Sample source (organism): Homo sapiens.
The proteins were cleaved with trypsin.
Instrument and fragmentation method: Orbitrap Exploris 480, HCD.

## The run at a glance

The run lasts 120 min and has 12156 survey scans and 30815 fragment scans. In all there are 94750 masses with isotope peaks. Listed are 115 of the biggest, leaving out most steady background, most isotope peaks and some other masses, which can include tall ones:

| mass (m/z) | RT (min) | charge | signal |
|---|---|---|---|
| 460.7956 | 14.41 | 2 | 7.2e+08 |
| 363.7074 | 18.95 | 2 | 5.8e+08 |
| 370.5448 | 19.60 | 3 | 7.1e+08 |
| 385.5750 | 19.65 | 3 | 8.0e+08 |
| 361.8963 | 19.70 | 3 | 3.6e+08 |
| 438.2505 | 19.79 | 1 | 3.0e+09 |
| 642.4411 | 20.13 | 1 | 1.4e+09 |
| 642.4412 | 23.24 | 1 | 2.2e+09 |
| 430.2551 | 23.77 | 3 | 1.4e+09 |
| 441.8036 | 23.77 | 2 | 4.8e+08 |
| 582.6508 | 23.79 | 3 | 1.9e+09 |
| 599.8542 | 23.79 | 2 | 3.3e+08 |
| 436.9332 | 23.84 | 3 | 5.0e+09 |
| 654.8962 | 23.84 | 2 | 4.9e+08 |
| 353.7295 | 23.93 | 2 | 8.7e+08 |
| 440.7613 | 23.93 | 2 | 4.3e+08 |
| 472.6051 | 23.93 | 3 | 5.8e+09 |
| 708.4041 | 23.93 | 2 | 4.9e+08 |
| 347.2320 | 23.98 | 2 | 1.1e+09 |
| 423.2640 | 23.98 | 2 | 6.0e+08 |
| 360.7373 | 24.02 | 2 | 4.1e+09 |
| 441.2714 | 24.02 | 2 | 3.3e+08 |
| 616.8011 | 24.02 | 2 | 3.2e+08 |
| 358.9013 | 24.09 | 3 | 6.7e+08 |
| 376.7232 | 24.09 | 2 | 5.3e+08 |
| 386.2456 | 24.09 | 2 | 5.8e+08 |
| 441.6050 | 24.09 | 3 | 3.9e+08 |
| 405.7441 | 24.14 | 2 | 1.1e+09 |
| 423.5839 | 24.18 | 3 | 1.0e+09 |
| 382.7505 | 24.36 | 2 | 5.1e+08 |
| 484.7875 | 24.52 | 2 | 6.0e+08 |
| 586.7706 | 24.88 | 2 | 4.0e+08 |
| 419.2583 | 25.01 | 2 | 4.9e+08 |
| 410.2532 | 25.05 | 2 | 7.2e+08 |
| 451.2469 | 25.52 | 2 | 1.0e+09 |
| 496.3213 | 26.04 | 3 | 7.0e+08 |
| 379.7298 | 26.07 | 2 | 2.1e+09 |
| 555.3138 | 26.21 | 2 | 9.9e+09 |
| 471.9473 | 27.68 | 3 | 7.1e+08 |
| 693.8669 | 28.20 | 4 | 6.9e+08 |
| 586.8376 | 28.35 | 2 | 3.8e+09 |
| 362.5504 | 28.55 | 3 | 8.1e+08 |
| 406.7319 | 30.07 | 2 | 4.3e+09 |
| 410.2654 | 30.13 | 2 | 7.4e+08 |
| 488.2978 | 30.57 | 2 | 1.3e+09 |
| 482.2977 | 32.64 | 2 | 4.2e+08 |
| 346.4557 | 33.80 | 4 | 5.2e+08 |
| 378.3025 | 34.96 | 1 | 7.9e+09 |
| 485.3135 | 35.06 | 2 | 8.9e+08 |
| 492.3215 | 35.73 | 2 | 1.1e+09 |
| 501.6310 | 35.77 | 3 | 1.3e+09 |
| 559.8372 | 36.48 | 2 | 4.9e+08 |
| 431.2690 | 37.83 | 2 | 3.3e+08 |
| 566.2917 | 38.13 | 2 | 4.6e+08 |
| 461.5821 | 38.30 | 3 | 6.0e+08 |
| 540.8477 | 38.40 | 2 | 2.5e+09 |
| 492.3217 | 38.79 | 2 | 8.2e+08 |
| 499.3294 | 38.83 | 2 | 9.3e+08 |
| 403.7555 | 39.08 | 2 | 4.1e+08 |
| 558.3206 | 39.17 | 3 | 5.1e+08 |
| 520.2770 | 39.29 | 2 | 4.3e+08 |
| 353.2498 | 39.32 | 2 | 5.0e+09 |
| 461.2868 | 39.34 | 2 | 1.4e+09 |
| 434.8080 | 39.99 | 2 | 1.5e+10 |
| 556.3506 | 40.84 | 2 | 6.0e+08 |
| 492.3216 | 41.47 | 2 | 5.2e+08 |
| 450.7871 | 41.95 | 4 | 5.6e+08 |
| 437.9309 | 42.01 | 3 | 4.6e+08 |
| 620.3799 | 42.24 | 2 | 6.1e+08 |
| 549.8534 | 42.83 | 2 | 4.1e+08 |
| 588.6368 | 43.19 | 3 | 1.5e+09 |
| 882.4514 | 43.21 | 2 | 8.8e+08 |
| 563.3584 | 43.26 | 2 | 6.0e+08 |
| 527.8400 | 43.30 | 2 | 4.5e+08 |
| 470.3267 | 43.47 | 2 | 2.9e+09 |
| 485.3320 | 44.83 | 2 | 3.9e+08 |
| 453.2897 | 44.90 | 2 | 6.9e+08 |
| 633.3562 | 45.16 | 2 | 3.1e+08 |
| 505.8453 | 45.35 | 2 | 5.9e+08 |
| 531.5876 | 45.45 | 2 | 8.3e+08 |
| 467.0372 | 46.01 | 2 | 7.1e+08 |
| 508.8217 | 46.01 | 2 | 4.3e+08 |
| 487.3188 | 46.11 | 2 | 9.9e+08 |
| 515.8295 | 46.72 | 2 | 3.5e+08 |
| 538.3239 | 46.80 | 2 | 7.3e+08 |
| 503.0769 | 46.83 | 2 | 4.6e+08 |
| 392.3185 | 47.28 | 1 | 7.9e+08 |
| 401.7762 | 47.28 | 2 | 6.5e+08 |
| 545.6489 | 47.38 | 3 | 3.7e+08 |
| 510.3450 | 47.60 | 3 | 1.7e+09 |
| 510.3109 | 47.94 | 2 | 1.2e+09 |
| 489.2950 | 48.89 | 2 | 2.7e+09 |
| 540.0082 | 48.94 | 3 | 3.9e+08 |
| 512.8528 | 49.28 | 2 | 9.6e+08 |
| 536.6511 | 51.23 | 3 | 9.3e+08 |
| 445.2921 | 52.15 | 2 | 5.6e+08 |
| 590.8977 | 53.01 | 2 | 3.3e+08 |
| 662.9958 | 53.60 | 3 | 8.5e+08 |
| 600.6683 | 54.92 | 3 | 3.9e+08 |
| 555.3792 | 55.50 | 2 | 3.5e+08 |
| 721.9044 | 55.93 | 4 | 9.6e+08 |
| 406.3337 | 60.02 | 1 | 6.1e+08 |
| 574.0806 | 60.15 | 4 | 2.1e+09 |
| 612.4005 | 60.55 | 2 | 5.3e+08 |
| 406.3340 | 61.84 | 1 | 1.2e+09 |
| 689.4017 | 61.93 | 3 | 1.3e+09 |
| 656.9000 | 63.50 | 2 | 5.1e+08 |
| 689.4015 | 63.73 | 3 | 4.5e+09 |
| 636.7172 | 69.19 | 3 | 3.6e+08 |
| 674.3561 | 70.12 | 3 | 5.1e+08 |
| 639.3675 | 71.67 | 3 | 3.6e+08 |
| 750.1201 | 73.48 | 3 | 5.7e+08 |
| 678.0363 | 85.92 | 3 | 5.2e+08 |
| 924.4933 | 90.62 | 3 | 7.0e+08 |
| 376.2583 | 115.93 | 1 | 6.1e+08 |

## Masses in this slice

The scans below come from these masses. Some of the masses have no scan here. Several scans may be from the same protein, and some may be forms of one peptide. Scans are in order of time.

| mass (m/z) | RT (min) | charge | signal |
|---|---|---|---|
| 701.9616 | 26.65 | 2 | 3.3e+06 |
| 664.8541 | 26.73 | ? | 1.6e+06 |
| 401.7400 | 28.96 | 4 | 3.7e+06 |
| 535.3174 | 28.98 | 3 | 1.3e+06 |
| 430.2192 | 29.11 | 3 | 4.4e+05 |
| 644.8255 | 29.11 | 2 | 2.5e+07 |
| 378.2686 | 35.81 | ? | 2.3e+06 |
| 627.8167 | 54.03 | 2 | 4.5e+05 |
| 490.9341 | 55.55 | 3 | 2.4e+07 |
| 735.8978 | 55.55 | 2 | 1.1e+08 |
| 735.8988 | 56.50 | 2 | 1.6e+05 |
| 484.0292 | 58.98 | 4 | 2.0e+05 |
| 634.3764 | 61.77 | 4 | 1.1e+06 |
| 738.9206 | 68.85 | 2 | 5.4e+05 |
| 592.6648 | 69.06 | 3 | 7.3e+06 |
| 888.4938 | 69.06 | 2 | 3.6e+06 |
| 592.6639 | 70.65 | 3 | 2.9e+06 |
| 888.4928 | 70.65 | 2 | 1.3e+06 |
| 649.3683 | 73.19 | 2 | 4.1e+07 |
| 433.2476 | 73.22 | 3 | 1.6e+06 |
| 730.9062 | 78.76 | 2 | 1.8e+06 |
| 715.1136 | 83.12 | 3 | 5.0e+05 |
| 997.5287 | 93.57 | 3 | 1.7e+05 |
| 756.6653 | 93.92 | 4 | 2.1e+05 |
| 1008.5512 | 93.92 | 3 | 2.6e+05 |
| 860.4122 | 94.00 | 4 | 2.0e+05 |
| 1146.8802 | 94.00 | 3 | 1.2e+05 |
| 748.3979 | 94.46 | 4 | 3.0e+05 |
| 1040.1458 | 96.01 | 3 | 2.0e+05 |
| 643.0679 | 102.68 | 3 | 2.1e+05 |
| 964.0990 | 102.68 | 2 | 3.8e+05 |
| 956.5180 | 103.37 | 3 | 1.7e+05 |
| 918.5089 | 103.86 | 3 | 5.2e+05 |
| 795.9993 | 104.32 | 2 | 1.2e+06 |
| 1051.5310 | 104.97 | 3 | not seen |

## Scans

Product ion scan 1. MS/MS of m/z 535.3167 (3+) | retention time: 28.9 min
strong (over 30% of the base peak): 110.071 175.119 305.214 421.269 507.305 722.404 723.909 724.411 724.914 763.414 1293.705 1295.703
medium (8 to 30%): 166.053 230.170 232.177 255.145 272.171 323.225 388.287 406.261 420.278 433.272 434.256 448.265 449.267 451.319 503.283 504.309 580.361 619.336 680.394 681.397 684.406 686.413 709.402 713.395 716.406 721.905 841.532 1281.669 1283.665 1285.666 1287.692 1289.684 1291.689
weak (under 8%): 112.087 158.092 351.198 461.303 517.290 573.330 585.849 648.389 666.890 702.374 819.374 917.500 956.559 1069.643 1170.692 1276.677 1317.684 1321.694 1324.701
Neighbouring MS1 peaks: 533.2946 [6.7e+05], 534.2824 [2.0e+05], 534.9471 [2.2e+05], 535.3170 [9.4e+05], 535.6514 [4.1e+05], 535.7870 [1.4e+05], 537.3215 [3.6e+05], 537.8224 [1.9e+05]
Matched peaks:
mz,ion
110.071,H immonium
112.087,R-NH3 immonium
158.092,y1-NH3+
175.119,y1+
255.145,y2-NH3+
272.171,y2+
305.214,whole tag
406.261,a1+
421.269,y4++
434.256,b1+
507.305,a2+
517.290,b2-H2O+
585.849,y7++
648.389,b3+
666.890,b6++
763.414,b4+
841.532,y4+
956.559,y5+
1069.643,y6+
1170.692,y7+
ID: [TMTpro]-ETLDHK[TMTpro]PR - 99%
From: Dolichyl-diphosphooligosaccharide--protein glycosyltransferase subunit STT3B (STT3B, Q8TCJ2)

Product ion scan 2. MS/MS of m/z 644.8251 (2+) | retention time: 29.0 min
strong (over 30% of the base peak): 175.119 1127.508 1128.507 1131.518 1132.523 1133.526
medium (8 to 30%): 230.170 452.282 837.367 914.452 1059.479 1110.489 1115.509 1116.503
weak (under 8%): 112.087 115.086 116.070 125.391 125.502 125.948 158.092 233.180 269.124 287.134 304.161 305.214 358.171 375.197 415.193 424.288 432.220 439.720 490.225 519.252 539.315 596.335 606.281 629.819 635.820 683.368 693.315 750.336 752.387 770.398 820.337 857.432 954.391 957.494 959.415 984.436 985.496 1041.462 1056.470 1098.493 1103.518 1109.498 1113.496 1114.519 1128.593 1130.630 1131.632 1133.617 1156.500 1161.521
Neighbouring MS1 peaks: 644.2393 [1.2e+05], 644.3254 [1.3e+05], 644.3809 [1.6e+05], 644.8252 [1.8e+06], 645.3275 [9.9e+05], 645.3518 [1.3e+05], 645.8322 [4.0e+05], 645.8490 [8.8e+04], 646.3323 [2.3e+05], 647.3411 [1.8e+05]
Matched peaks:
mz,ion
112.087,R-NH3 immonium
158.092,y1-NH3+
175.119,y1+
287.134,y2-NH3+
304.161,y2+
305.214,whole tag
358.171,y3-NH3+
375.197,y3+
415.193,y4-NH3+
424.288,a1+
432.220,y4+
452.282,b1+
519.252,y5+
539.315,b2+
596.335,b3+
606.281,y6+
635.820,parent-H2O++
683.368,b4+
693.315,y7+
750.336,y8+
752.387,b5-H2O+
770.398,b5+
820.337,y9-NH3+
837.367,y9+
857.432,b6+
914.452,b7+
957.494,a8+
985.496,b8+
ID: [TMTpro]-FSGSSSGAER - 99%
From: Immunoglobulin lambda variable 4-69 (IGLV4-69, A0A075B6H9)

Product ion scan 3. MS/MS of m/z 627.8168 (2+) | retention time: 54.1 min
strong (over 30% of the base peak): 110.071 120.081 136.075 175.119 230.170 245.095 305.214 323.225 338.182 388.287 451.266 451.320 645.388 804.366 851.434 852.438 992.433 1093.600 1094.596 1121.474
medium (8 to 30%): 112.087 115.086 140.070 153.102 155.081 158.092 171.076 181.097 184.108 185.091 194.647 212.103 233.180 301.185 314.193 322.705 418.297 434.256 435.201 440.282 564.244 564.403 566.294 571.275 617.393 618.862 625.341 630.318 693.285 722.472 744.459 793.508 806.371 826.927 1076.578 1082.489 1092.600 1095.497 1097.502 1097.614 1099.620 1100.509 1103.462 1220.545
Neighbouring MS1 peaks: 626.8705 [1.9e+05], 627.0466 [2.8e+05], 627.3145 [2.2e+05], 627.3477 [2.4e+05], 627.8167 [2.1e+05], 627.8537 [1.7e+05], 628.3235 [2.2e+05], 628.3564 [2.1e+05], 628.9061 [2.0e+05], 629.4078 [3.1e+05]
Matched peaks: no assignments
ID: unidentified

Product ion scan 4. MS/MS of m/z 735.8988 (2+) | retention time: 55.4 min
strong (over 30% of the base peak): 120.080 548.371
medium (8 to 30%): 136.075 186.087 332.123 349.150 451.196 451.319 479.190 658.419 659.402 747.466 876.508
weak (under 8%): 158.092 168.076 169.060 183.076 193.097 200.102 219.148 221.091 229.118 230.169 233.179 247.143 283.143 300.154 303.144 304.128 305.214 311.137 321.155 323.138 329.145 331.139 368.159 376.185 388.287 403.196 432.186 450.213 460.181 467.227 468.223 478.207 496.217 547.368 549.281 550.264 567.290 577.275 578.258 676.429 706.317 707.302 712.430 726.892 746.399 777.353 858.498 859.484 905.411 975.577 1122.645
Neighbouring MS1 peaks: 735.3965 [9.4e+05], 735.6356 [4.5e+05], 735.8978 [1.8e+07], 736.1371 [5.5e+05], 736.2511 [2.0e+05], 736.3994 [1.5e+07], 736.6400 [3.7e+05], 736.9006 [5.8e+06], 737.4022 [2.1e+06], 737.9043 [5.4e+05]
Matched peaks:
mz,ion
120.080,F immonium
136.075,Y immonium
158.092,a2+
168.076,b2-H2O+
169.060,b2-NH3+
186.087,b2+
193.097,GY-CO internal
200.102,AQ internal
219.148,FV-CO internal
221.091,GY internal
229.118,VE internal
247.143,FV internal
283.143,YF-CO internal
300.154,VEA internal
305.214,whole tag
311.137,YF internal
321.155,a3+
329.145,EAQ internal
331.139,b3-H2O+
332.123,b3-NH3+
349.150,b3+
368.159,GYF internal
376.185,FVE internal
451.319,y1+
467.227,GYFV internal
468.223,a4+
478.207,b4-H2O+
479.190,b4-NH3+
496.217,b4+
548.371,y2+
577.275,b5-H2O+
578.258,b5-NH3+
658.419,y3-H2O+
659.402,y3-NH3+
676.429,y3+
706.317,b6-H2O+
707.302,b6-NH3+
726.892,parent-H2O++
747.466,y4+
777.353,b7-H2O+
858.498,y5-H2O+
859.484,y5-NH3+
876.508,y5+
905.411,b8-H2O+
975.577,y6+
1122.645,y7+
ID: QGYFVEAQPK[TMTpro] - 99%
From: Serum amyloid P-component (APCS, P02743)

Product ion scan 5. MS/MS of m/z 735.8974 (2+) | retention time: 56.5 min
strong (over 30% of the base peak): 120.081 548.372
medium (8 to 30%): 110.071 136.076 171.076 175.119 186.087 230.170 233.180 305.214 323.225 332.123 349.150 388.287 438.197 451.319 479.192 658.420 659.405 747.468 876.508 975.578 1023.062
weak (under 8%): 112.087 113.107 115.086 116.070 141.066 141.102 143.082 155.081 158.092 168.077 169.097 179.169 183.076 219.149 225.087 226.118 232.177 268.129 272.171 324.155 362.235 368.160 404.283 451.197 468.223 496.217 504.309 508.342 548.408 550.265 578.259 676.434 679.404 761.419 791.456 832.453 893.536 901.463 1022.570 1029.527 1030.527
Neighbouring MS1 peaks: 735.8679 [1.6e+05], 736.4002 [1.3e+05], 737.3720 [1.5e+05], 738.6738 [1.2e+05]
Same precursor as scan 4. Recurring here: that scan's b3+, b4+, y1+, y2+, y3+, y4+, y5+ and y6+.
Matched peaks:
mz,ion
120.081,F immonium
136.076,Y immonium
158.092,a2+
168.077,b2-H2O+
186.087,b2+
226.118,QP internal
305.214,whole tag
332.123,b3-NH3+
349.150,b3+
368.160,GYF internal
451.319,y1+
468.223,a4+
479.192,b4-NH3+
496.217,b4+
548.372,y2+
578.259,b5-NH3+
658.420,y3-H2O+
659.405,y3-NH3+
676.434,y3+
747.468,y4+
876.508,y5+
975.578,y6+
ID: QGYFVEAQPK[TMTpro] - 99%
From: Serum amyloid P-component (APCS, P02743)

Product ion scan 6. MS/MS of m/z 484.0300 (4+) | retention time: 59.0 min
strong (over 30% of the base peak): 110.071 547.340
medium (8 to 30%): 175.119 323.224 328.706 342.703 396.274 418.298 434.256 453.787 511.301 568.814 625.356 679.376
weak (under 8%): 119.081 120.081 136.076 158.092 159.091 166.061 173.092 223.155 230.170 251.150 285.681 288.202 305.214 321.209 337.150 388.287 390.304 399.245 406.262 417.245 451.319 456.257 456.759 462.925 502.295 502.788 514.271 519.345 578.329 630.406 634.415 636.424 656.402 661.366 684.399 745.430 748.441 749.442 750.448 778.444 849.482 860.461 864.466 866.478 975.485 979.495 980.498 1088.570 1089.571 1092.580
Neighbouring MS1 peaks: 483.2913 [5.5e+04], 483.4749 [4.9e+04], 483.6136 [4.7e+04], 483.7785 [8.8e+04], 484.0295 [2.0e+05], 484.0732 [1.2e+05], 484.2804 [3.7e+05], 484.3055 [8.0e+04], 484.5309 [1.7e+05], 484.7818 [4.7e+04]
Matched peaks:
mz,ion
110.071,H immonium
158.092,y1-NH3+
175.119,y1+
223.155,LH-CO internal
251.150,LH internal
305.214,whole tag
342.703,b3++
396.274,y4++
399.245,b4++
406.262,a1+
417.245,y8+++
434.256,b1+
453.787,y5++
456.759,b5++
462.925,y9+++
502.788,y6-NH3++
511.301,y6++
514.271,b6++
519.345,a2+
547.340,b2+
568.814,y7++
625.356,y8++
656.402,a3+
684.399,b3+
ID: [TMTpro]-ELHLDN[Deamidated]N[Deamidated]K[TMTpro]LAR - 99%
From: Biglycan (BGN, P21810)

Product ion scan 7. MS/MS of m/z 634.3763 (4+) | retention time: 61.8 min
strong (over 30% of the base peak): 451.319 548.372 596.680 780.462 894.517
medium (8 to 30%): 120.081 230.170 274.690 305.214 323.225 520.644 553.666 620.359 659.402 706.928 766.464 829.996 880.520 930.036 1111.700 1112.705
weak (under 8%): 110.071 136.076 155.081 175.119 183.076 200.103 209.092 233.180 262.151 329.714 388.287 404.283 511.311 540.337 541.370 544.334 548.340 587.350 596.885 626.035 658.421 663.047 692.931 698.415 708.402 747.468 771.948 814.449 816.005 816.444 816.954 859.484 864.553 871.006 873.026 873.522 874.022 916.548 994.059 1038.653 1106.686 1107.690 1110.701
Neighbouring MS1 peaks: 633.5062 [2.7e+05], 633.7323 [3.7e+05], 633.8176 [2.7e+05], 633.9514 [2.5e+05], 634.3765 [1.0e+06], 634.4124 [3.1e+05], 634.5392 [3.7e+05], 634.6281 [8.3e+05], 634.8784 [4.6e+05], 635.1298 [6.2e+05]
Relative to scan 4, the neutral mass is about 1063.69 Da heavier. The peaks in common include that scan's y1+, y2+ and y4+.
Matched peaks:
mz,ion
120.081,F immonium
136.076,Y immonium
200.103,AQ internal
274.690,y2++
305.214,whole tag
451.319,y1+
520.644,b8+++
548.372,y2+
553.666,b9+++
596.680,b10+++
596.885,b5++
620.359,b11+++
658.421,y3-H2O+
659.402,y3-NH3+
663.047,b12+++
698.415,b7-NH3++
706.928,b7++
747.468,y4+
771.948,b8-NH3++
780.462,b8++
829.996,b9++
859.484,y5-NH3+
894.517,b10++
930.036,b11++
994.059,b12++
ID: [TMTpro]-K[TMTpro]GLRQ[Deamidated]GYFVEAQPK[TMTpro] - 95%
From: Serum amyloid P-component (APCS, P02743)

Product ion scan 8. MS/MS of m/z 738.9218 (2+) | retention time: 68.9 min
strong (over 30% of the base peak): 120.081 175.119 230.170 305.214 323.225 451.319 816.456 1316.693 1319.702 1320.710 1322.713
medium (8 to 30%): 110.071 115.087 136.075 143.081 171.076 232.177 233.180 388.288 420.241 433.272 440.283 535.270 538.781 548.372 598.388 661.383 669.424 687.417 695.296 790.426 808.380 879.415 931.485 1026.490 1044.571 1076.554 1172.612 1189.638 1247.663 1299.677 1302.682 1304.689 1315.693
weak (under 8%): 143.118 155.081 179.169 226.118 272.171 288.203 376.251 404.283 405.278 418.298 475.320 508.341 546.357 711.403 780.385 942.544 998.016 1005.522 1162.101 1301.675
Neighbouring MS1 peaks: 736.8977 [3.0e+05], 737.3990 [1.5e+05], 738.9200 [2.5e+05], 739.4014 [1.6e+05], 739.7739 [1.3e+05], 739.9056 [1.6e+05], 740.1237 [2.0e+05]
Matched peaks:
mz,ion
175.119,y1+
288.203,y2+
305.214,whole tag
405.278,a1+
433.272,b1+
546.357,b2+
661.383,b3+
687.417,y6+
790.426,b4+
816.456,y7+
931.485,y8+
1005.522,b6+
1044.571,y9+
1076.554,b7+
1172.612,b8-NH3+
1189.638,b8+
ID: [TMTpro]-QLDETNALLR - 99%
From: Rho-associated protein kinase 2 (ROCK2, O75116)

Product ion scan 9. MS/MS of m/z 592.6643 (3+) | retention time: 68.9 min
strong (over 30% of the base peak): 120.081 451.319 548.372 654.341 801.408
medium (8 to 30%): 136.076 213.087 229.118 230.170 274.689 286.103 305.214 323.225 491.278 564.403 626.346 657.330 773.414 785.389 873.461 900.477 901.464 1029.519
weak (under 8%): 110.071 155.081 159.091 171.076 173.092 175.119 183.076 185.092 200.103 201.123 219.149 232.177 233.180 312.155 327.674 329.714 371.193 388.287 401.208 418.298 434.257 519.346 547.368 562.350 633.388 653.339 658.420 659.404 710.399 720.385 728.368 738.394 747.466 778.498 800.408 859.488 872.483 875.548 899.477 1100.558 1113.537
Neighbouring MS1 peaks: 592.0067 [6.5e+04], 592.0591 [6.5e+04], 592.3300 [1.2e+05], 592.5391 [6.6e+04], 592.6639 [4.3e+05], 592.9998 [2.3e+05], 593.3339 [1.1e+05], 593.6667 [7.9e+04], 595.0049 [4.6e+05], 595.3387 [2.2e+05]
Against scan 4, the neutral mass is about 305.19 Da heavier. The peaks in common include scan 4's y1+, y2+ and y4+. Shifted by that mass: that scan's b2+ to 491.278, b3+ to 654.341, b4+ to 801.408.
Matched peaks:
mz,ion
120.081,F immonium
136.076,Y immonium
200.103,AQ internal
201.123,VE-CO internal
229.118,VE internal
274.689,y2++
305.214,whole tag
434.257,b1+
451.319,y1+
491.278,b2+
548.372,y2+
626.346,a3+
654.341,b3+
658.420,y3-H2O+
659.404,y3-NH3+
747.466,y4+
773.414,a4+
801.408,b4+
859.488,y5-NH3+
872.483,a5+
900.477,b5+
1029.519,b6+
1100.558,b7+
ID: [TMTpro]-Q[Deamidated]GYFVEAQPK[TMTpro] - 99%
From: Serum amyloid P-component (APCS, P02743)

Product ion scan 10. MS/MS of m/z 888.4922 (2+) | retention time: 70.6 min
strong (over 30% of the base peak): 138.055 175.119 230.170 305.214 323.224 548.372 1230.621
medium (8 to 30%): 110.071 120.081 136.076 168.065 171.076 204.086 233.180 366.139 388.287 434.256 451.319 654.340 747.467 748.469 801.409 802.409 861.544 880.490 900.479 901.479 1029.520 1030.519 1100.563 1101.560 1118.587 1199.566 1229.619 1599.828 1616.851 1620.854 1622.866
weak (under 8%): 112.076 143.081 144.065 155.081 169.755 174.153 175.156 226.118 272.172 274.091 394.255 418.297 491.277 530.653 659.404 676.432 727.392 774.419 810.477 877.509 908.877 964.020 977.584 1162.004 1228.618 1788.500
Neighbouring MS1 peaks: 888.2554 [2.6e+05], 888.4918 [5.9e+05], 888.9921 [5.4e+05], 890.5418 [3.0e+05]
Same neutral mass as scan 9, in a different charge state, but 2 min later. Shared peaks include that scan's b3+, b4+, b5+, b6+, b7+, y1+, y2+ and y4+.
Matched peaks:
mz,ion
120.081,F immonium
136.076,Y immonium
305.214,whole tag
434.256,b1+
451.319,y1+
491.277,b2+
548.372,y2+
654.340,b3+
659.404,y3-NH3+
676.432,y3+
747.467,y4+
801.409,b4+
900.479,b5+
1029.520,b6+
1100.563,b7+
1228.618,b8+
ID: [TMTpro]-Q[Deamidated]GYFVEAQPK[TMTpro] - 99%
From: Serum amyloid P-component (APCS, P02743)

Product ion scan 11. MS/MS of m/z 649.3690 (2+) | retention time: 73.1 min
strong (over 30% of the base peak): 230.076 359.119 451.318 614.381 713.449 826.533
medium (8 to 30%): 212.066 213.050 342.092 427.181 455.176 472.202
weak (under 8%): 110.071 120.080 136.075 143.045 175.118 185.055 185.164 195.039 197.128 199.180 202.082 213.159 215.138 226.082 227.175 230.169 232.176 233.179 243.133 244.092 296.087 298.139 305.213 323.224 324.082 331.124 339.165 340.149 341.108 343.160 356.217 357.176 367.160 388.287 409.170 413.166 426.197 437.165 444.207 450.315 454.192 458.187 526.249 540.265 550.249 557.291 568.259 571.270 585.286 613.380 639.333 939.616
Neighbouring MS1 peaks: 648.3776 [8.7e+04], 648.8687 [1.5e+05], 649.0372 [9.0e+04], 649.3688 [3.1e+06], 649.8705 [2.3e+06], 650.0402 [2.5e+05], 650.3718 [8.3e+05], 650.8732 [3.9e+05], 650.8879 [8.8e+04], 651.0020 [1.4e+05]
Matched peaks:
mz,ion
136.075,Y immonium
185.164,LV-CO internal
199.180,LL-CO internal
202.082,a2+
212.066,b2-H2O+
213.050,b2-NH3+
213.159,LV internal
215.138,EL-CO internal
226.082,NE-H2O internal
227.175,LL internal
230.076,b2+
243.133,EL internal
244.092,NE internal
305.213,whole tag
331.124,a3+
339.165,NEL-H2O internal
341.108,b3-H2O+
342.092,b3-NH3+
356.217,ELL internal
357.176,NEL internal
359.119,b3+
444.207,a4+
451.318,y1+
454.192,b4-H2O+
455.176,b4-NH3+
472.202,b4+
557.291,a5+
568.259,b5-NH3+
585.286,b5+
614.381,y2+
713.449,y3+
826.533,y4+
939.616,y5+
ID: DNELLVYK[TMTpro] - 99%
From: Serum amyloid P-component (APCS, P02743)

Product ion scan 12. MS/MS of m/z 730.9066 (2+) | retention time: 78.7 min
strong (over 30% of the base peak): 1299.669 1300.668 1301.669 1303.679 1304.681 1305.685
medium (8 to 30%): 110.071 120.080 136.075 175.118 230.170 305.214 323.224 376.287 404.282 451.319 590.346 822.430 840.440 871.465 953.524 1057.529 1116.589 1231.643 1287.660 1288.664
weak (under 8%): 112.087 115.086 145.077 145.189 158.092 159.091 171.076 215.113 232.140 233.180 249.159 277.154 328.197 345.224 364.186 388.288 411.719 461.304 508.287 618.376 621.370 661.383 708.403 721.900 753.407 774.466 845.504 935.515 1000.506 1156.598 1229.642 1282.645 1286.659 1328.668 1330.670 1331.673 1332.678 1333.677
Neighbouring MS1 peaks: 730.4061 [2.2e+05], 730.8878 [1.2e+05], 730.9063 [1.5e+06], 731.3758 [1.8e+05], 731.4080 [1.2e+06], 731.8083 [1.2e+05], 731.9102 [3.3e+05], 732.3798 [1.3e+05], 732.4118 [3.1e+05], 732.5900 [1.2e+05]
Matched peaks:
mz,ion
112.087,R-NH3 immonium
136.075,Y immonium
158.092,y1-NH3+
175.118,y1+
215.113,y2-NH3+
232.140,y2+
305.214,whole tag
328.197,y3-NH3+
345.224,y3+
364.186,YSL internal
376.287,a1+
404.282,b1+
461.304,b2+
508.287,y4+
590.346,b3+
621.370,y5+
708.403,y6+
721.900,parent-H2O++
753.407,b4+
822.430,b5-H2O+
840.440,b5+
871.465,y7+
935.515,b6-H2O+
953.524,b6+
1000.506,y8+
1057.529,y9+
1116.589,b7+
ID: [TMTpro]-VGEYSLYIGR - 99%
From: Serum amyloid P-component (APCS, P02743)

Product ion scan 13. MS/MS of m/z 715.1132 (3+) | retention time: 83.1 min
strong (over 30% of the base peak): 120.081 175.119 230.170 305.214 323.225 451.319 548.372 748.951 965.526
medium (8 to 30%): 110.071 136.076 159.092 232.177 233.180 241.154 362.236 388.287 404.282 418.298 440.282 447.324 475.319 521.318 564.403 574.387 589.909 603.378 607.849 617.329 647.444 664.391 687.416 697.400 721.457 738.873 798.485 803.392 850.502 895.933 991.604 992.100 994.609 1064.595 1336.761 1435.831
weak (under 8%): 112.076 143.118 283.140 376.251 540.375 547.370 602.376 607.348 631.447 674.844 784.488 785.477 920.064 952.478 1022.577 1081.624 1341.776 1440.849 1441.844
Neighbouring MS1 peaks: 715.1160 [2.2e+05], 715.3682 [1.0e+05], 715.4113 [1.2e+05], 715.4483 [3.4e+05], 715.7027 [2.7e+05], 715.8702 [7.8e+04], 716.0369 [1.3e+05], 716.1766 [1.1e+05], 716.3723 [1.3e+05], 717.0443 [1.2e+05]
Matched peaks:
mz,ion
120.081,F immonium
305.214,whole tag
362.236,b1+
447.324,a2+
451.319,y1+
475.319,b2+
540.375,y4++
548.372,y2+
574.387,b3+
589.909,y5++
631.447,VK[TMTpro]V internal
647.444,y3+
721.457,b4+
748.951,b8++
785.477,y8++
798.485,b9++
850.502,b5+
965.526,b6+
1064.595,b7+
ID: [TMTpro]-GIVFEDVK[TMTpro]VPK[TMTpro] - 99%
From: Medium-chain specific acyl-CoA dehydrogenase, mitochondrial (ACADM, P11310)

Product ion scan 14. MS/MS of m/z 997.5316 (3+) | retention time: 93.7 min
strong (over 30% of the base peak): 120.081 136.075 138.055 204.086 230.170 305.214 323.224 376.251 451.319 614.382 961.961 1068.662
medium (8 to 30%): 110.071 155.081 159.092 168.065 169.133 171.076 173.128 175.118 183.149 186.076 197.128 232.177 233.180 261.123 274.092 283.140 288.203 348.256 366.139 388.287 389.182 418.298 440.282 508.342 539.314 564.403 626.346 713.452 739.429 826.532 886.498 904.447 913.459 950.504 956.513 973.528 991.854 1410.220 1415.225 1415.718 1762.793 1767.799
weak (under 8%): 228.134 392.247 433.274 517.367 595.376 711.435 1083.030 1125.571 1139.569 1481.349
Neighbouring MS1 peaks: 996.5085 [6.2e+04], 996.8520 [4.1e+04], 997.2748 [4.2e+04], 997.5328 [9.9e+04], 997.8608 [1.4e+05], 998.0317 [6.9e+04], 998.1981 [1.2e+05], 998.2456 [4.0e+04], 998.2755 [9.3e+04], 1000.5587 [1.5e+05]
Compared with scan 11, this peptide measures about 1692.85 Da heavier. The peaks in common include that scan's y1+, y2+, y3+ and y4+.
Matched peaks:
mz,ion
120.081,F immonium
136.075,Y immonium
305.214,whole tag
348.256,a1+
376.251,b1+
451.319,y1+
539.314,b2+
614.382,y2+
626.346,b3+
711.435,a4+
713.452,y3+
739.429,b4+
826.532,y4+
886.498,b5+
904.447,b13++
961.961,b14++
973.528,b6+
991.854,parent-NH3+++
1068.662,y6+
1083.030,b16++
1139.569,b17++
ID: [TMTpro]-AYSLFSYNTQGRDN[Deamidated]ELLVYK[TMTpro] - 95%
From: Serum amyloid P-component (APCS, P02743)

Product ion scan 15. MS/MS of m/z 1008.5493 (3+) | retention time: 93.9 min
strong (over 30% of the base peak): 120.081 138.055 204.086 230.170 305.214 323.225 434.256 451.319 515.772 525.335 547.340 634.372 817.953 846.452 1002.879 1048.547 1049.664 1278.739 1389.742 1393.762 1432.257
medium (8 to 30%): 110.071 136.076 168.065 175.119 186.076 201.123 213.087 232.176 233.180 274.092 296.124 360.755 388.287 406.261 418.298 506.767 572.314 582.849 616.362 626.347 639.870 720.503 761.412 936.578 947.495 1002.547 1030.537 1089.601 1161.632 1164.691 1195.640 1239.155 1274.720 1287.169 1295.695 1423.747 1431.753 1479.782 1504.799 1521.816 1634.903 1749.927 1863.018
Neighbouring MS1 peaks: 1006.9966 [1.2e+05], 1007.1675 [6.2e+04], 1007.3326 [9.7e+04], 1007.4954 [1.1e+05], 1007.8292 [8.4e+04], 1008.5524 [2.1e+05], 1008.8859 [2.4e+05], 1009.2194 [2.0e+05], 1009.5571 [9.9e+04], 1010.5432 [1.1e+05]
Matched peaks:
mz,ion
201.123,IS internal
213.087,PD internal
305.214,whole tag
360.755,y3++
406.261,a1+
434.256,b1+
451.319,y1+
525.335,y6++
547.340,b2+
582.849,y7++
616.362,b3-H2O+
634.372,b3+
639.870,y8++
720.503,y3+
761.412,y10++
817.953,y11++
846.452,b5+
936.578,y5+
947.495,b6+
1002.547,parent-H2O+++
1002.879,parent-NH3+++
1030.537,b7-H2O+
1048.547,b7+
1049.664,y6+
1089.601,y16++
1161.632,b8+
1164.691,y7+
1195.640,y18++
1239.155,y19++
1274.720,b9+
1278.739,y8+
1287.169,b20++
1295.695,y20++
1389.742,b10+
1393.762,y9+
1504.799,y10-NH3+
1521.816,y10+
1634.903,y11+
1749.927,y12+
1863.018,y13+
ID: [TMTpro]-EISPDTTLLDLQN[Deamidated]NDISELRK[TMTpro] - 95%
From: Biglycan (BGN, P21810)

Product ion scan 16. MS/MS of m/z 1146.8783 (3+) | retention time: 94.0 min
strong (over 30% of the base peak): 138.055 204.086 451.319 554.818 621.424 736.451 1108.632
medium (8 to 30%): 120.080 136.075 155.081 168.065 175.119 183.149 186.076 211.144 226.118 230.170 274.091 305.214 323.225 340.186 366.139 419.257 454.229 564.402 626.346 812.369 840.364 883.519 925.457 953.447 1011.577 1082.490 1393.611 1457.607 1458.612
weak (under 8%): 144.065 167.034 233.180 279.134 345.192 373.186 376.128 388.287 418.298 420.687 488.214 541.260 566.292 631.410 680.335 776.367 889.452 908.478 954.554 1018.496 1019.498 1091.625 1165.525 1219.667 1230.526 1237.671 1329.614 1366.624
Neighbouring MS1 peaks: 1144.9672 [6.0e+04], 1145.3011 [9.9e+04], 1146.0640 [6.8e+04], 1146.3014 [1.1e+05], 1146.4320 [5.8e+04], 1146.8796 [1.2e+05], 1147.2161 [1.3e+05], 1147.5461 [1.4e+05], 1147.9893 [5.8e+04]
Matched peaks:
mz,ion
120.080,F immonium
155.081,PG internal
183.149,PL-CO internal
211.144,PL internal
226.118,PGA internal
305.214,whole tag
340.186,PLE internal
373.186,PGAF internal
376.128,M[Oxidation]GGN internal
419.257,b1+
451.319,y1+
454.229,NPLE internal
488.214,PGAFD internal
541.260,PLENS internal
554.818,y8++
564.402,y2+
566.292,b2+
621.424,y3+
680.335,b3+
736.451,y4+
776.367,b4-CH4SO+
812.369,a4+
840.364,b4+
883.519,y5+
889.452,b5-CH4SO+
925.457,a5+
953.447,b5+
954.554,y6+
1011.577,y7+
1018.496,b6-CH4SO+
1019.498,b6-CH4SO+ iso1
1082.490,b6+
1108.632,y8+
1165.525,b7-CH4SO+
1219.667,y9-H2O+
1237.671,y9+
1393.611,b10-CH4SO+
1457.607,b10+
1458.612,b10+ iso1
ID: [TMTpro]-NM[Oxidation]NC[Carbamidomethyl]IEM[Oxidation]GGNPLENSGFEPGAFDGLK[TMTpro] - 99%
From: Biglycan (BGN, P21810)

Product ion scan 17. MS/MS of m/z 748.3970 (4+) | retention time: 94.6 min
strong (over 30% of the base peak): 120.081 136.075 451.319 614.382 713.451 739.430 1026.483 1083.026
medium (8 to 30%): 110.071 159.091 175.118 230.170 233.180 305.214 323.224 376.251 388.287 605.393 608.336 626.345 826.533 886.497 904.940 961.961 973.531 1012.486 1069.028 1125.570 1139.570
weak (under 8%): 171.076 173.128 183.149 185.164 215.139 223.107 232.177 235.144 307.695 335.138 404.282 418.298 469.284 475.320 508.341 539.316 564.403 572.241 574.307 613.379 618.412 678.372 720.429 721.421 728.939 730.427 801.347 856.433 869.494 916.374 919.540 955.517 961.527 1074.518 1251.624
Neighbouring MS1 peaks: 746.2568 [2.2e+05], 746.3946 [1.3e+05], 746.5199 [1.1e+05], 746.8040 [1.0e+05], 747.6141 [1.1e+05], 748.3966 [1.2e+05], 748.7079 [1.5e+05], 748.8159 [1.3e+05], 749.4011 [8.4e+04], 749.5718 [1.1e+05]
Same neutral mass as scan 14, at another charge. A modification may sit on another residue here, which would move the fragments between the two sites. Shared peaks include that scan's b6+, b14++, b16++, b17++, y1+, y2+, y3+ and y4+.
Matched peaks:
mz,ion
120.081,F immonium
136.075,Y immonium
305.214,whole tag
307.695,y2++
376.251,b1+
451.319,y1+
539.316,b2+
608.336,b3-H2O+
614.382,y2+
626.345,b3+
713.451,y3+
721.421,b4-H2O+
739.430,b4+
826.533,y4+
886.497,b5+
904.940,b13++
955.517,b6-H2O+
961.961,b14++
973.531,b6+
1026.483,b15++
1074.518,b16-NH3++
1083.026,b16++
1139.570,b17++
1251.624,b8+
ID: [TMTpro]-AYSLFSYN[Deamidated]TQGRDNELLVYK[TMTpro] - 85%; else [TMTpro]-AYSLFSYNTQ[Deamidated]GRDNELLVYK[TMTpro] - 5%
These differ only in where the modification sits.
From: Serum amyloid P-component (APCS, P02743)

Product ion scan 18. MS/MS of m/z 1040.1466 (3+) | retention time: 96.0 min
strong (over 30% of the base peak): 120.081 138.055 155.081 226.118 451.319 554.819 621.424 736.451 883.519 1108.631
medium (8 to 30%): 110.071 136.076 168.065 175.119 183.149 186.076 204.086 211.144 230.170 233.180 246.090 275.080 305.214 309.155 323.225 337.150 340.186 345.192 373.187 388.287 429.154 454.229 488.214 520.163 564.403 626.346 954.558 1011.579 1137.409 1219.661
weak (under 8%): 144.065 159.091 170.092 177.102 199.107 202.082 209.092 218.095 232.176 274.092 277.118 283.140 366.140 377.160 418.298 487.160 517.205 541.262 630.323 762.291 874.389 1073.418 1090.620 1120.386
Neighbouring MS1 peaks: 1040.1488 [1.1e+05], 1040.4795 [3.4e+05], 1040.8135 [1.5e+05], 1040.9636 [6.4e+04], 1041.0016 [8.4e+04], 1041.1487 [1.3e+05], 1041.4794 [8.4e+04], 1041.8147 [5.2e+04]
Compared with scan 16, the neutral mass is about 320.20 Da lighter. Recurring here: that scan's y2+, y3+, y4+, y5+, y6+, y7+, y8+ and y8++. Moved by the same mass: that scan's b2+ to 246.090, b4+ to 520.163, b6+ to 762.291, b10+ to 1137.409.
Matched peaks:
mz,ion
120.081,F immonium
155.081,PG internal
183.149,PL-CO internal
202.082,NS internal
211.144,PL internal
218.095,a2+
226.118,PGA internal
246.090,b2+
275.080,NC[Carbamidomethyl] internal
277.118,FE internal
305.214,whole tag
340.186,PLE internal
373.187,PGAF internal
451.319,y1+
454.229,NPLE internal
488.214,PGAFD internal
517.205,NC[Carbamidomethyl]IE internal
520.163,b4+
541.262,PLENS internal
554.819,y8++
564.403,y2+
621.424,y3+
736.451,y4+
762.291,b6+
883.519,y5+
954.558,y6+
1011.579,y7+
1073.418,b10-CH4SO+
1090.620,y8-H2O+
1108.631,y8+
1120.386,b10-NH3+
1137.409,b10+
1219.661,y9-H2O+
ID: NMNC[Carbamidomethyl]IEM[Oxidation]GGNPLENSGFEPGAFDGLK[TMTpro] - 90%
From: Biglycan (BGN, P21810)

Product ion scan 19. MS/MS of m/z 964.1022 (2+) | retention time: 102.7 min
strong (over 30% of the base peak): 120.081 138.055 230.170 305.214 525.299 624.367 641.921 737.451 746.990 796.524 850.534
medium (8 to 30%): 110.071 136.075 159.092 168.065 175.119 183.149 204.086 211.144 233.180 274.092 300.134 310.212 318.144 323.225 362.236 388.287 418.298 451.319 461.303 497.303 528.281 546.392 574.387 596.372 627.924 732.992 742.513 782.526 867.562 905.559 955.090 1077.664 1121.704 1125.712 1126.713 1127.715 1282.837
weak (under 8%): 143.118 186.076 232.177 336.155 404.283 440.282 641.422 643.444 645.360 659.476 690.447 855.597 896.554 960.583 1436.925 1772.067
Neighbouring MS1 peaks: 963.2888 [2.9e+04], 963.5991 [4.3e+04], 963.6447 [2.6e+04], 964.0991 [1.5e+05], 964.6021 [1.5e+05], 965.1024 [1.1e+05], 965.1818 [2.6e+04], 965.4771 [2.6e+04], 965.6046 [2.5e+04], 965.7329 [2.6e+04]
Matched peaks:
mz,ion
136.075,Y immonium
159.092,W immonium
183.149,PL-CO internal
211.144,PL internal
305.214,whole tag
310.212,PLV internal
318.144,y2-H2O+
336.155,y2+
362.236,b1+
497.303,a2+
525.299,b2+
528.281,PLVW[Dioxidation] internal
546.392,IK[TMTpro] internal
596.372,a3+
624.367,b3+
641.921,b6++
643.444,IK[TMTpro]P internal
645.360,y5+
659.476,IIK[TMTpro] internal
690.447,b7++
737.451,b4+
742.513,K[TMTpro]PLV internal
746.990,b8++
796.524,b9++
850.534,b5+
896.554,b10-H2O++
905.559,b10++
955.090,parent-H2O++
1077.664,y6+
1282.837,b6+
ID: [TMTpro]-GYVIIK[TMTpro]PLVW[Dioxidation]V - 90%
From: Serum amyloid P-component (APCS, P02743)

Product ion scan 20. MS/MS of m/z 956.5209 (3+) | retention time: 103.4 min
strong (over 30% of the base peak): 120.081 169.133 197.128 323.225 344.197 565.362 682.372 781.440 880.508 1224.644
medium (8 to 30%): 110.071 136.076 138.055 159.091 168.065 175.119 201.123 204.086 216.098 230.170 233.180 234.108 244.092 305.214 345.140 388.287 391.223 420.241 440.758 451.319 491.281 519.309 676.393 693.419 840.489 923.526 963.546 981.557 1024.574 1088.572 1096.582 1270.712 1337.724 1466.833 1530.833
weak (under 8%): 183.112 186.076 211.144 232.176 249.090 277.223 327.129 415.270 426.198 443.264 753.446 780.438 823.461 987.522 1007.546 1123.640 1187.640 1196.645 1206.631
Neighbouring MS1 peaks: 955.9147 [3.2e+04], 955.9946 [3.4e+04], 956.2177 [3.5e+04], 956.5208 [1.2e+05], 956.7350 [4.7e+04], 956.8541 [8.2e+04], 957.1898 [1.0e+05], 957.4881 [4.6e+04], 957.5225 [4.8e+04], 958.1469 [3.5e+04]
Matched peaks:
mz,ion
120.081,F immonium
136.076,Y immonium
169.133,PV-CO internal
183.112,VT-H2O internal
197.128,PV internal
201.123,VT internal
211.144,IP internal
216.098,DQ-CO internal
244.092,DQ internal
249.090,TM[Oxidation] internal
305.214,whole tag
327.129,TDQ-H2O internal
344.197,PVF internal
345.140,TDQ internal
420.241,b1+
443.264,PVFV internal
519.309,b2+
565.362,y2+
676.393,y3-NH3+
682.372,b3+
693.419,y3+
753.446,a4+
781.440,b4+
823.461,y4-NH3+
840.489,y4+
880.508,b5+
923.526,y5-CH4SO+
963.546,b6-H2O+
981.557,b6+
987.522,y5+
1024.574,y6-CH4SO+
1088.572,y6+
1096.582,b7+
1123.640,y7-CH4SO+
1187.640,y7+
1196.645,a8+
1206.631,b8-H2O+
1224.644,b8+
1270.712,y8-CH4SO+
1337.724,b9+
1466.833,y10-CH4SO+
1530.833,y10+
ID: [TMTpro]-DVYVVTDQIPVFVTM[Oxidation]FQK[TMTpro]N - 99%
From: Transmembrane glycoprotein NMB (GPNMB, Q14956)

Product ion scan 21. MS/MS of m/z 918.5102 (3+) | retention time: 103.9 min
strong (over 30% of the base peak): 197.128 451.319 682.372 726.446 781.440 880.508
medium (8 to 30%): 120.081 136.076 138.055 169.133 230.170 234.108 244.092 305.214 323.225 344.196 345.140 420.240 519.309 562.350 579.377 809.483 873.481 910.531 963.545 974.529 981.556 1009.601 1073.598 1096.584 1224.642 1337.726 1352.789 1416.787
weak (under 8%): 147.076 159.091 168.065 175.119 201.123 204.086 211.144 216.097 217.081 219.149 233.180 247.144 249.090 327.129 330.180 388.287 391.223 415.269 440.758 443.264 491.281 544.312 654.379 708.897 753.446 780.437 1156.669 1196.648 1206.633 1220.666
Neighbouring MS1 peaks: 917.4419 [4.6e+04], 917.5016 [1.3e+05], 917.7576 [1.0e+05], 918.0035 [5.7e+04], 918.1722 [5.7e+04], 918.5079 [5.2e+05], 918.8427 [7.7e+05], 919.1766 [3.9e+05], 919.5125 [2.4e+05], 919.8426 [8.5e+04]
Relative to scan 20, this peptide measures about 114.03 Da lighter. Recurring here: scan 20's b2+, b3+, b4+, b5+, b6+, b7+, b8+ and b9+. Shifted by that mass: scan 20's y2+ to 451.319 (y1+ here), y3+ to 579.377 (y2+ here), y4+ to 726.446 (y3+ here), y5+ to 873.481 (y4+ here), y6+ to 974.529 (y5+ here).
Matched peaks:
mz,ion
120.081,F immonium
136.076,Y immonium
169.133,PV-CO internal
197.128,PV internal
201.123,VT internal
211.144,IP internal
216.097,DQ-CO internal
217.081,TD internal
219.149,VF-CO internal
244.092,DQ internal
247.144,VF internal
249.090,TM[Oxidation] internal
305.214,whole tag
327.129,TDQ-H2O internal
344.196,PVF internal
345.140,TDQ internal
420.240,b1+
443.264,PVFV internal
451.319,y1+
519.309,b2+
544.312,PVFVT internal
562.350,y2-NH3+
579.377,y2+
654.379,a3+
682.372,b3+
708.897,y9++
726.446,y3+
753.446,a4+
781.440,b4+
809.483,y4-CH4SO+
873.481,y4+
880.508,b5+
910.531,y5-CH4SO+
963.545,b6-H2O+
974.529,y5+
981.556,b6+
1009.601,y6-CH4SO+
1073.598,y6+
1096.584,b7+
1156.669,y7-CH4SO+
1196.648,a8+
1206.633,b8-H2O+
1220.666,y7+
1224.642,b8+
1337.726,b9+
1352.789,y9-CH4SO+
1416.787,y9+
ID: [TMTpro]-DVYVVTDQIPVFVTM[Oxidation]FQK[TMTpro] - 99%
From: Transmembrane glycoprotein NMB (GPNMB, Q14956)

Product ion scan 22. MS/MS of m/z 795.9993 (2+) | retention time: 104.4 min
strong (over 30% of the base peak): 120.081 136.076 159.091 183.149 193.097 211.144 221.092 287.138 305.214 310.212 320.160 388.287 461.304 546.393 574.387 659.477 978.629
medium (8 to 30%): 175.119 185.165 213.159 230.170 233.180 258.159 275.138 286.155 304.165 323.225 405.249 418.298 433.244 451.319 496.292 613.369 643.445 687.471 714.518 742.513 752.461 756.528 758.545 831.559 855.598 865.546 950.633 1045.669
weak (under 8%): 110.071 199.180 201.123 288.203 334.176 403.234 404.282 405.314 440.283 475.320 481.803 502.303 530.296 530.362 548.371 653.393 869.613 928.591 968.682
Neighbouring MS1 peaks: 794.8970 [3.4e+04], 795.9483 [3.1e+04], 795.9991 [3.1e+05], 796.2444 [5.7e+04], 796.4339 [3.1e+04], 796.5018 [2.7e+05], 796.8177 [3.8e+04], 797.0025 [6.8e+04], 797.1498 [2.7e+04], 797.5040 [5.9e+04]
Matched peaks:
mz,ion
136.076,Y immonium
159.091,W immonium
193.097,a2+
221.092,b2+
286.155,y2-H2O+
304.165,y2+
305.214,whole tag
310.212,PLV internal
320.160,b3+
403.234,y3+
405.249,a4+
433.244,b4+
496.292,PLVW internal
613.369,y5+
643.445,IK[TMTpro]P internal
659.477,IIK[TMTpro] internal
742.513,K[TMTpro]PLV internal
756.528,IIK[TMTpro]P internal
758.545,VIIK[TMTpro] internal
950.633,a6+
978.629,b6+
1045.669,y6+
ID: GYVIIK[TMTpro]PLVWV - 99%
From: Serum amyloid P-component (APCS, P02743)

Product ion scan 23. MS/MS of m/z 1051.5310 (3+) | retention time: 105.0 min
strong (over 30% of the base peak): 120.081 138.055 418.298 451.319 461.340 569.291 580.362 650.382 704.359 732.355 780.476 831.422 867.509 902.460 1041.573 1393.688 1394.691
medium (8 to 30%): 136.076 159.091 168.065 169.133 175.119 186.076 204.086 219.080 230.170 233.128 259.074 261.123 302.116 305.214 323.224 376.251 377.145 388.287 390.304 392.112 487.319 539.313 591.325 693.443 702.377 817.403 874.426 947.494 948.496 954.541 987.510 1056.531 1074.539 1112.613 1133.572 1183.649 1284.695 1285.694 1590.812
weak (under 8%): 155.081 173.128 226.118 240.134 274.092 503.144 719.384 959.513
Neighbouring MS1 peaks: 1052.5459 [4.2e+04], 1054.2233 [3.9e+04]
Matched peaks:
mz,ion
120.081,F immonium
136.076,Y immonium
159.091,W immonium
175.119,y1+
305.214,whole tag
376.251,b1+
539.313,b2+
591.325,y5+
702.377,b3+
719.384,y6+
817.403,b4+
874.426,b5+
947.494,y8+
948.496,y8+ iso1
959.513,a6+
987.510,b6+
1056.531,b7-H2O+
1074.539,b7+
1133.572,y9+
1393.688,y11+
1394.691,y11+ iso1
ID: [TMTpro]-AYYN[Deamidated]GISLFNNPVPYWEVQPATFR as its M+1 isotope - 85%
From: Biglycan (BGN, P21810)

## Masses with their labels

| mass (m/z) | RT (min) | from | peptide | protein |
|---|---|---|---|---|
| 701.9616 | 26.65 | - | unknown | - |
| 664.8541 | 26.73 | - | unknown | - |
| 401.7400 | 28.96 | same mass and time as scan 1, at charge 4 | [TMTpro]-ETLDHK[TMTpro]PR | STT3B |
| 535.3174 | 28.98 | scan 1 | [TMTpro]-ETLDHK[TMTpro]PR | STT3B |
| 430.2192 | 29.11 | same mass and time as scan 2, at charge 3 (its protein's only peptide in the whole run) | [TMTpro]-FSGSSSGAER | IGLV4-69 (rests on one peptide) |
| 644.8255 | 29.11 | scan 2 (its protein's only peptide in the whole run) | [TMTpro]-FSGSSSGAER | IGLV4-69 (rests on one peptide) |
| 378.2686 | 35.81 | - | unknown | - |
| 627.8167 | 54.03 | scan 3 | unknown | - |
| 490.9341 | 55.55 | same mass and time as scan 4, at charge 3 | QGYFVEAQPK[TMTpro] | APCS |
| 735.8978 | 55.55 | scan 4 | QGYFVEAQPK[TMTpro] | APCS |
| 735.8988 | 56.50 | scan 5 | QGYFVEAQPK[TMTpro] | APCS |
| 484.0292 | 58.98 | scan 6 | [TMTpro]-ELHLDN[Deamidated]N[Deamidated]K[TMTpro]LAR | BGN |
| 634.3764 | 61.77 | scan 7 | [TMTpro]-K[TMTpro]GLRQ[Deamidated]GYFVEAQPK[TMTpro] | APCS |
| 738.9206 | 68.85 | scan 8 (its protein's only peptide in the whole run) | [TMTpro]-QLDETNALLR | ROCK2 (rests on one peptide) |
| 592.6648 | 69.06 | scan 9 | [TMTpro]-Q[Deamidated]GYFVEAQPK[TMTpro] | APCS |
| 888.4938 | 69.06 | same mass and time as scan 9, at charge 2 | [TMTpro]-Q[Deamidated]GYFVEAQPK[TMTpro] | APCS |
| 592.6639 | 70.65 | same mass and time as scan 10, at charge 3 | [TMTpro]-Q[Deamidated]GYFVEAQPK[TMTpro] | APCS |
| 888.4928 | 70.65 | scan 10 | [TMTpro]-Q[Deamidated]GYFVEAQPK[TMTpro] | APCS |
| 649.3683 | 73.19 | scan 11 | DNELLVYK[TMTpro] | APCS |
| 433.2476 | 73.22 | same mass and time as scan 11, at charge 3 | DNELLVYK[TMTpro] | APCS |
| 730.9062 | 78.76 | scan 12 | [TMTpro]-VGEYSLYIGR | APCS |
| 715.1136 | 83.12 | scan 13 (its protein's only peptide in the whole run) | [TMTpro]-GIVFEDVK[TMTpro]VPK[TMTpro] | ACADM (rests on one peptide) |
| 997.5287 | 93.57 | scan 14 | [TMTpro]-AYSLFSYNTQGRDN[Deamidated]ELLVYK[TMTpro] | APCS |
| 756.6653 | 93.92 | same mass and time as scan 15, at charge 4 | [TMTpro]-EISPDTTLLDLQN[Deamidated]NDISELRK[TMTpro] | BGN |
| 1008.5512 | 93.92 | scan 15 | [TMTpro]-EISPDTTLLDLQN[Deamidated]NDISELRK[TMTpro] | BGN |
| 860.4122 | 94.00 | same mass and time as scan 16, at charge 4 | [TMTpro]-NM[Oxidation]NC[Carbamidomethyl]IEM[Oxidation]GGNPLENSGFEPGAFDGLK[TMTpro] | BGN |
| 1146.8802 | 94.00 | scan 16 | [TMTpro]-NM[Oxidation]NC[Carbamidomethyl]IEM[Oxidation]GGNPLENSGFEPGAFDGLK[TMTpro] | BGN |
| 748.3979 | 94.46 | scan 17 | [TMTpro]-AYSLFSYN[Deamidated]TQGRDNELLVYK[TMTpro] (site uncertain) | APCS |
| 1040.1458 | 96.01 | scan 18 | NMNC[Carbamidomethyl]IEM[Oxidation]GGNPLENSGFEPGAFDGLK[TMTpro] | BGN |
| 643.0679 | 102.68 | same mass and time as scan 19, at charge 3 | [TMTpro]-GYVIIK[TMTpro]PLVW[Dioxidation]V | APCS |
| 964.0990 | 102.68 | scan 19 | [TMTpro]-GYVIIK[TMTpro]PLVW[Dioxidation]V | APCS |
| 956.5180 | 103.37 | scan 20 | [TMTpro]-DVYVVTDQIPVFVTM[Oxidation]FQK[TMTpro]N | GPNMB |
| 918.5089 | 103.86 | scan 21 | [TMTpro]-DVYVVTDQIPVFVTM[Oxidation]FQK[TMTpro] | GPNMB |
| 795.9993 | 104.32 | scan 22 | GYVIIK[TMTpro]PLVWV | APCS |
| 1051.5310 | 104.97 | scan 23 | [TMTpro]-AYYN[Deamidated]GISLFNNPVPYWEVQPATFR as its M+1 isotope | BGN |

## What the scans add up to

- Scans 4, 5, 7, 9, 10, 11, 12, 14, 17, 19 and 22: 6 peptides of Serum amyloid P-component (APCS, P02743). These scans cover residues 65-84, 87-96, 136-149 and 213-223 of its 223 residues.
- Scans 6, 15, 16, 18 and 23: 4 peptides of Biglycan (BGN, P21810). These scans cover residues 87-107, 184-209, 281-291 and 330-353 of its 368 residues.
- Scans 20 and 21: 2 peptides of Transmembrane glycoprotein NMB (GPNMB, Q14956). These scans cover residues 228-246 of its 572 residues.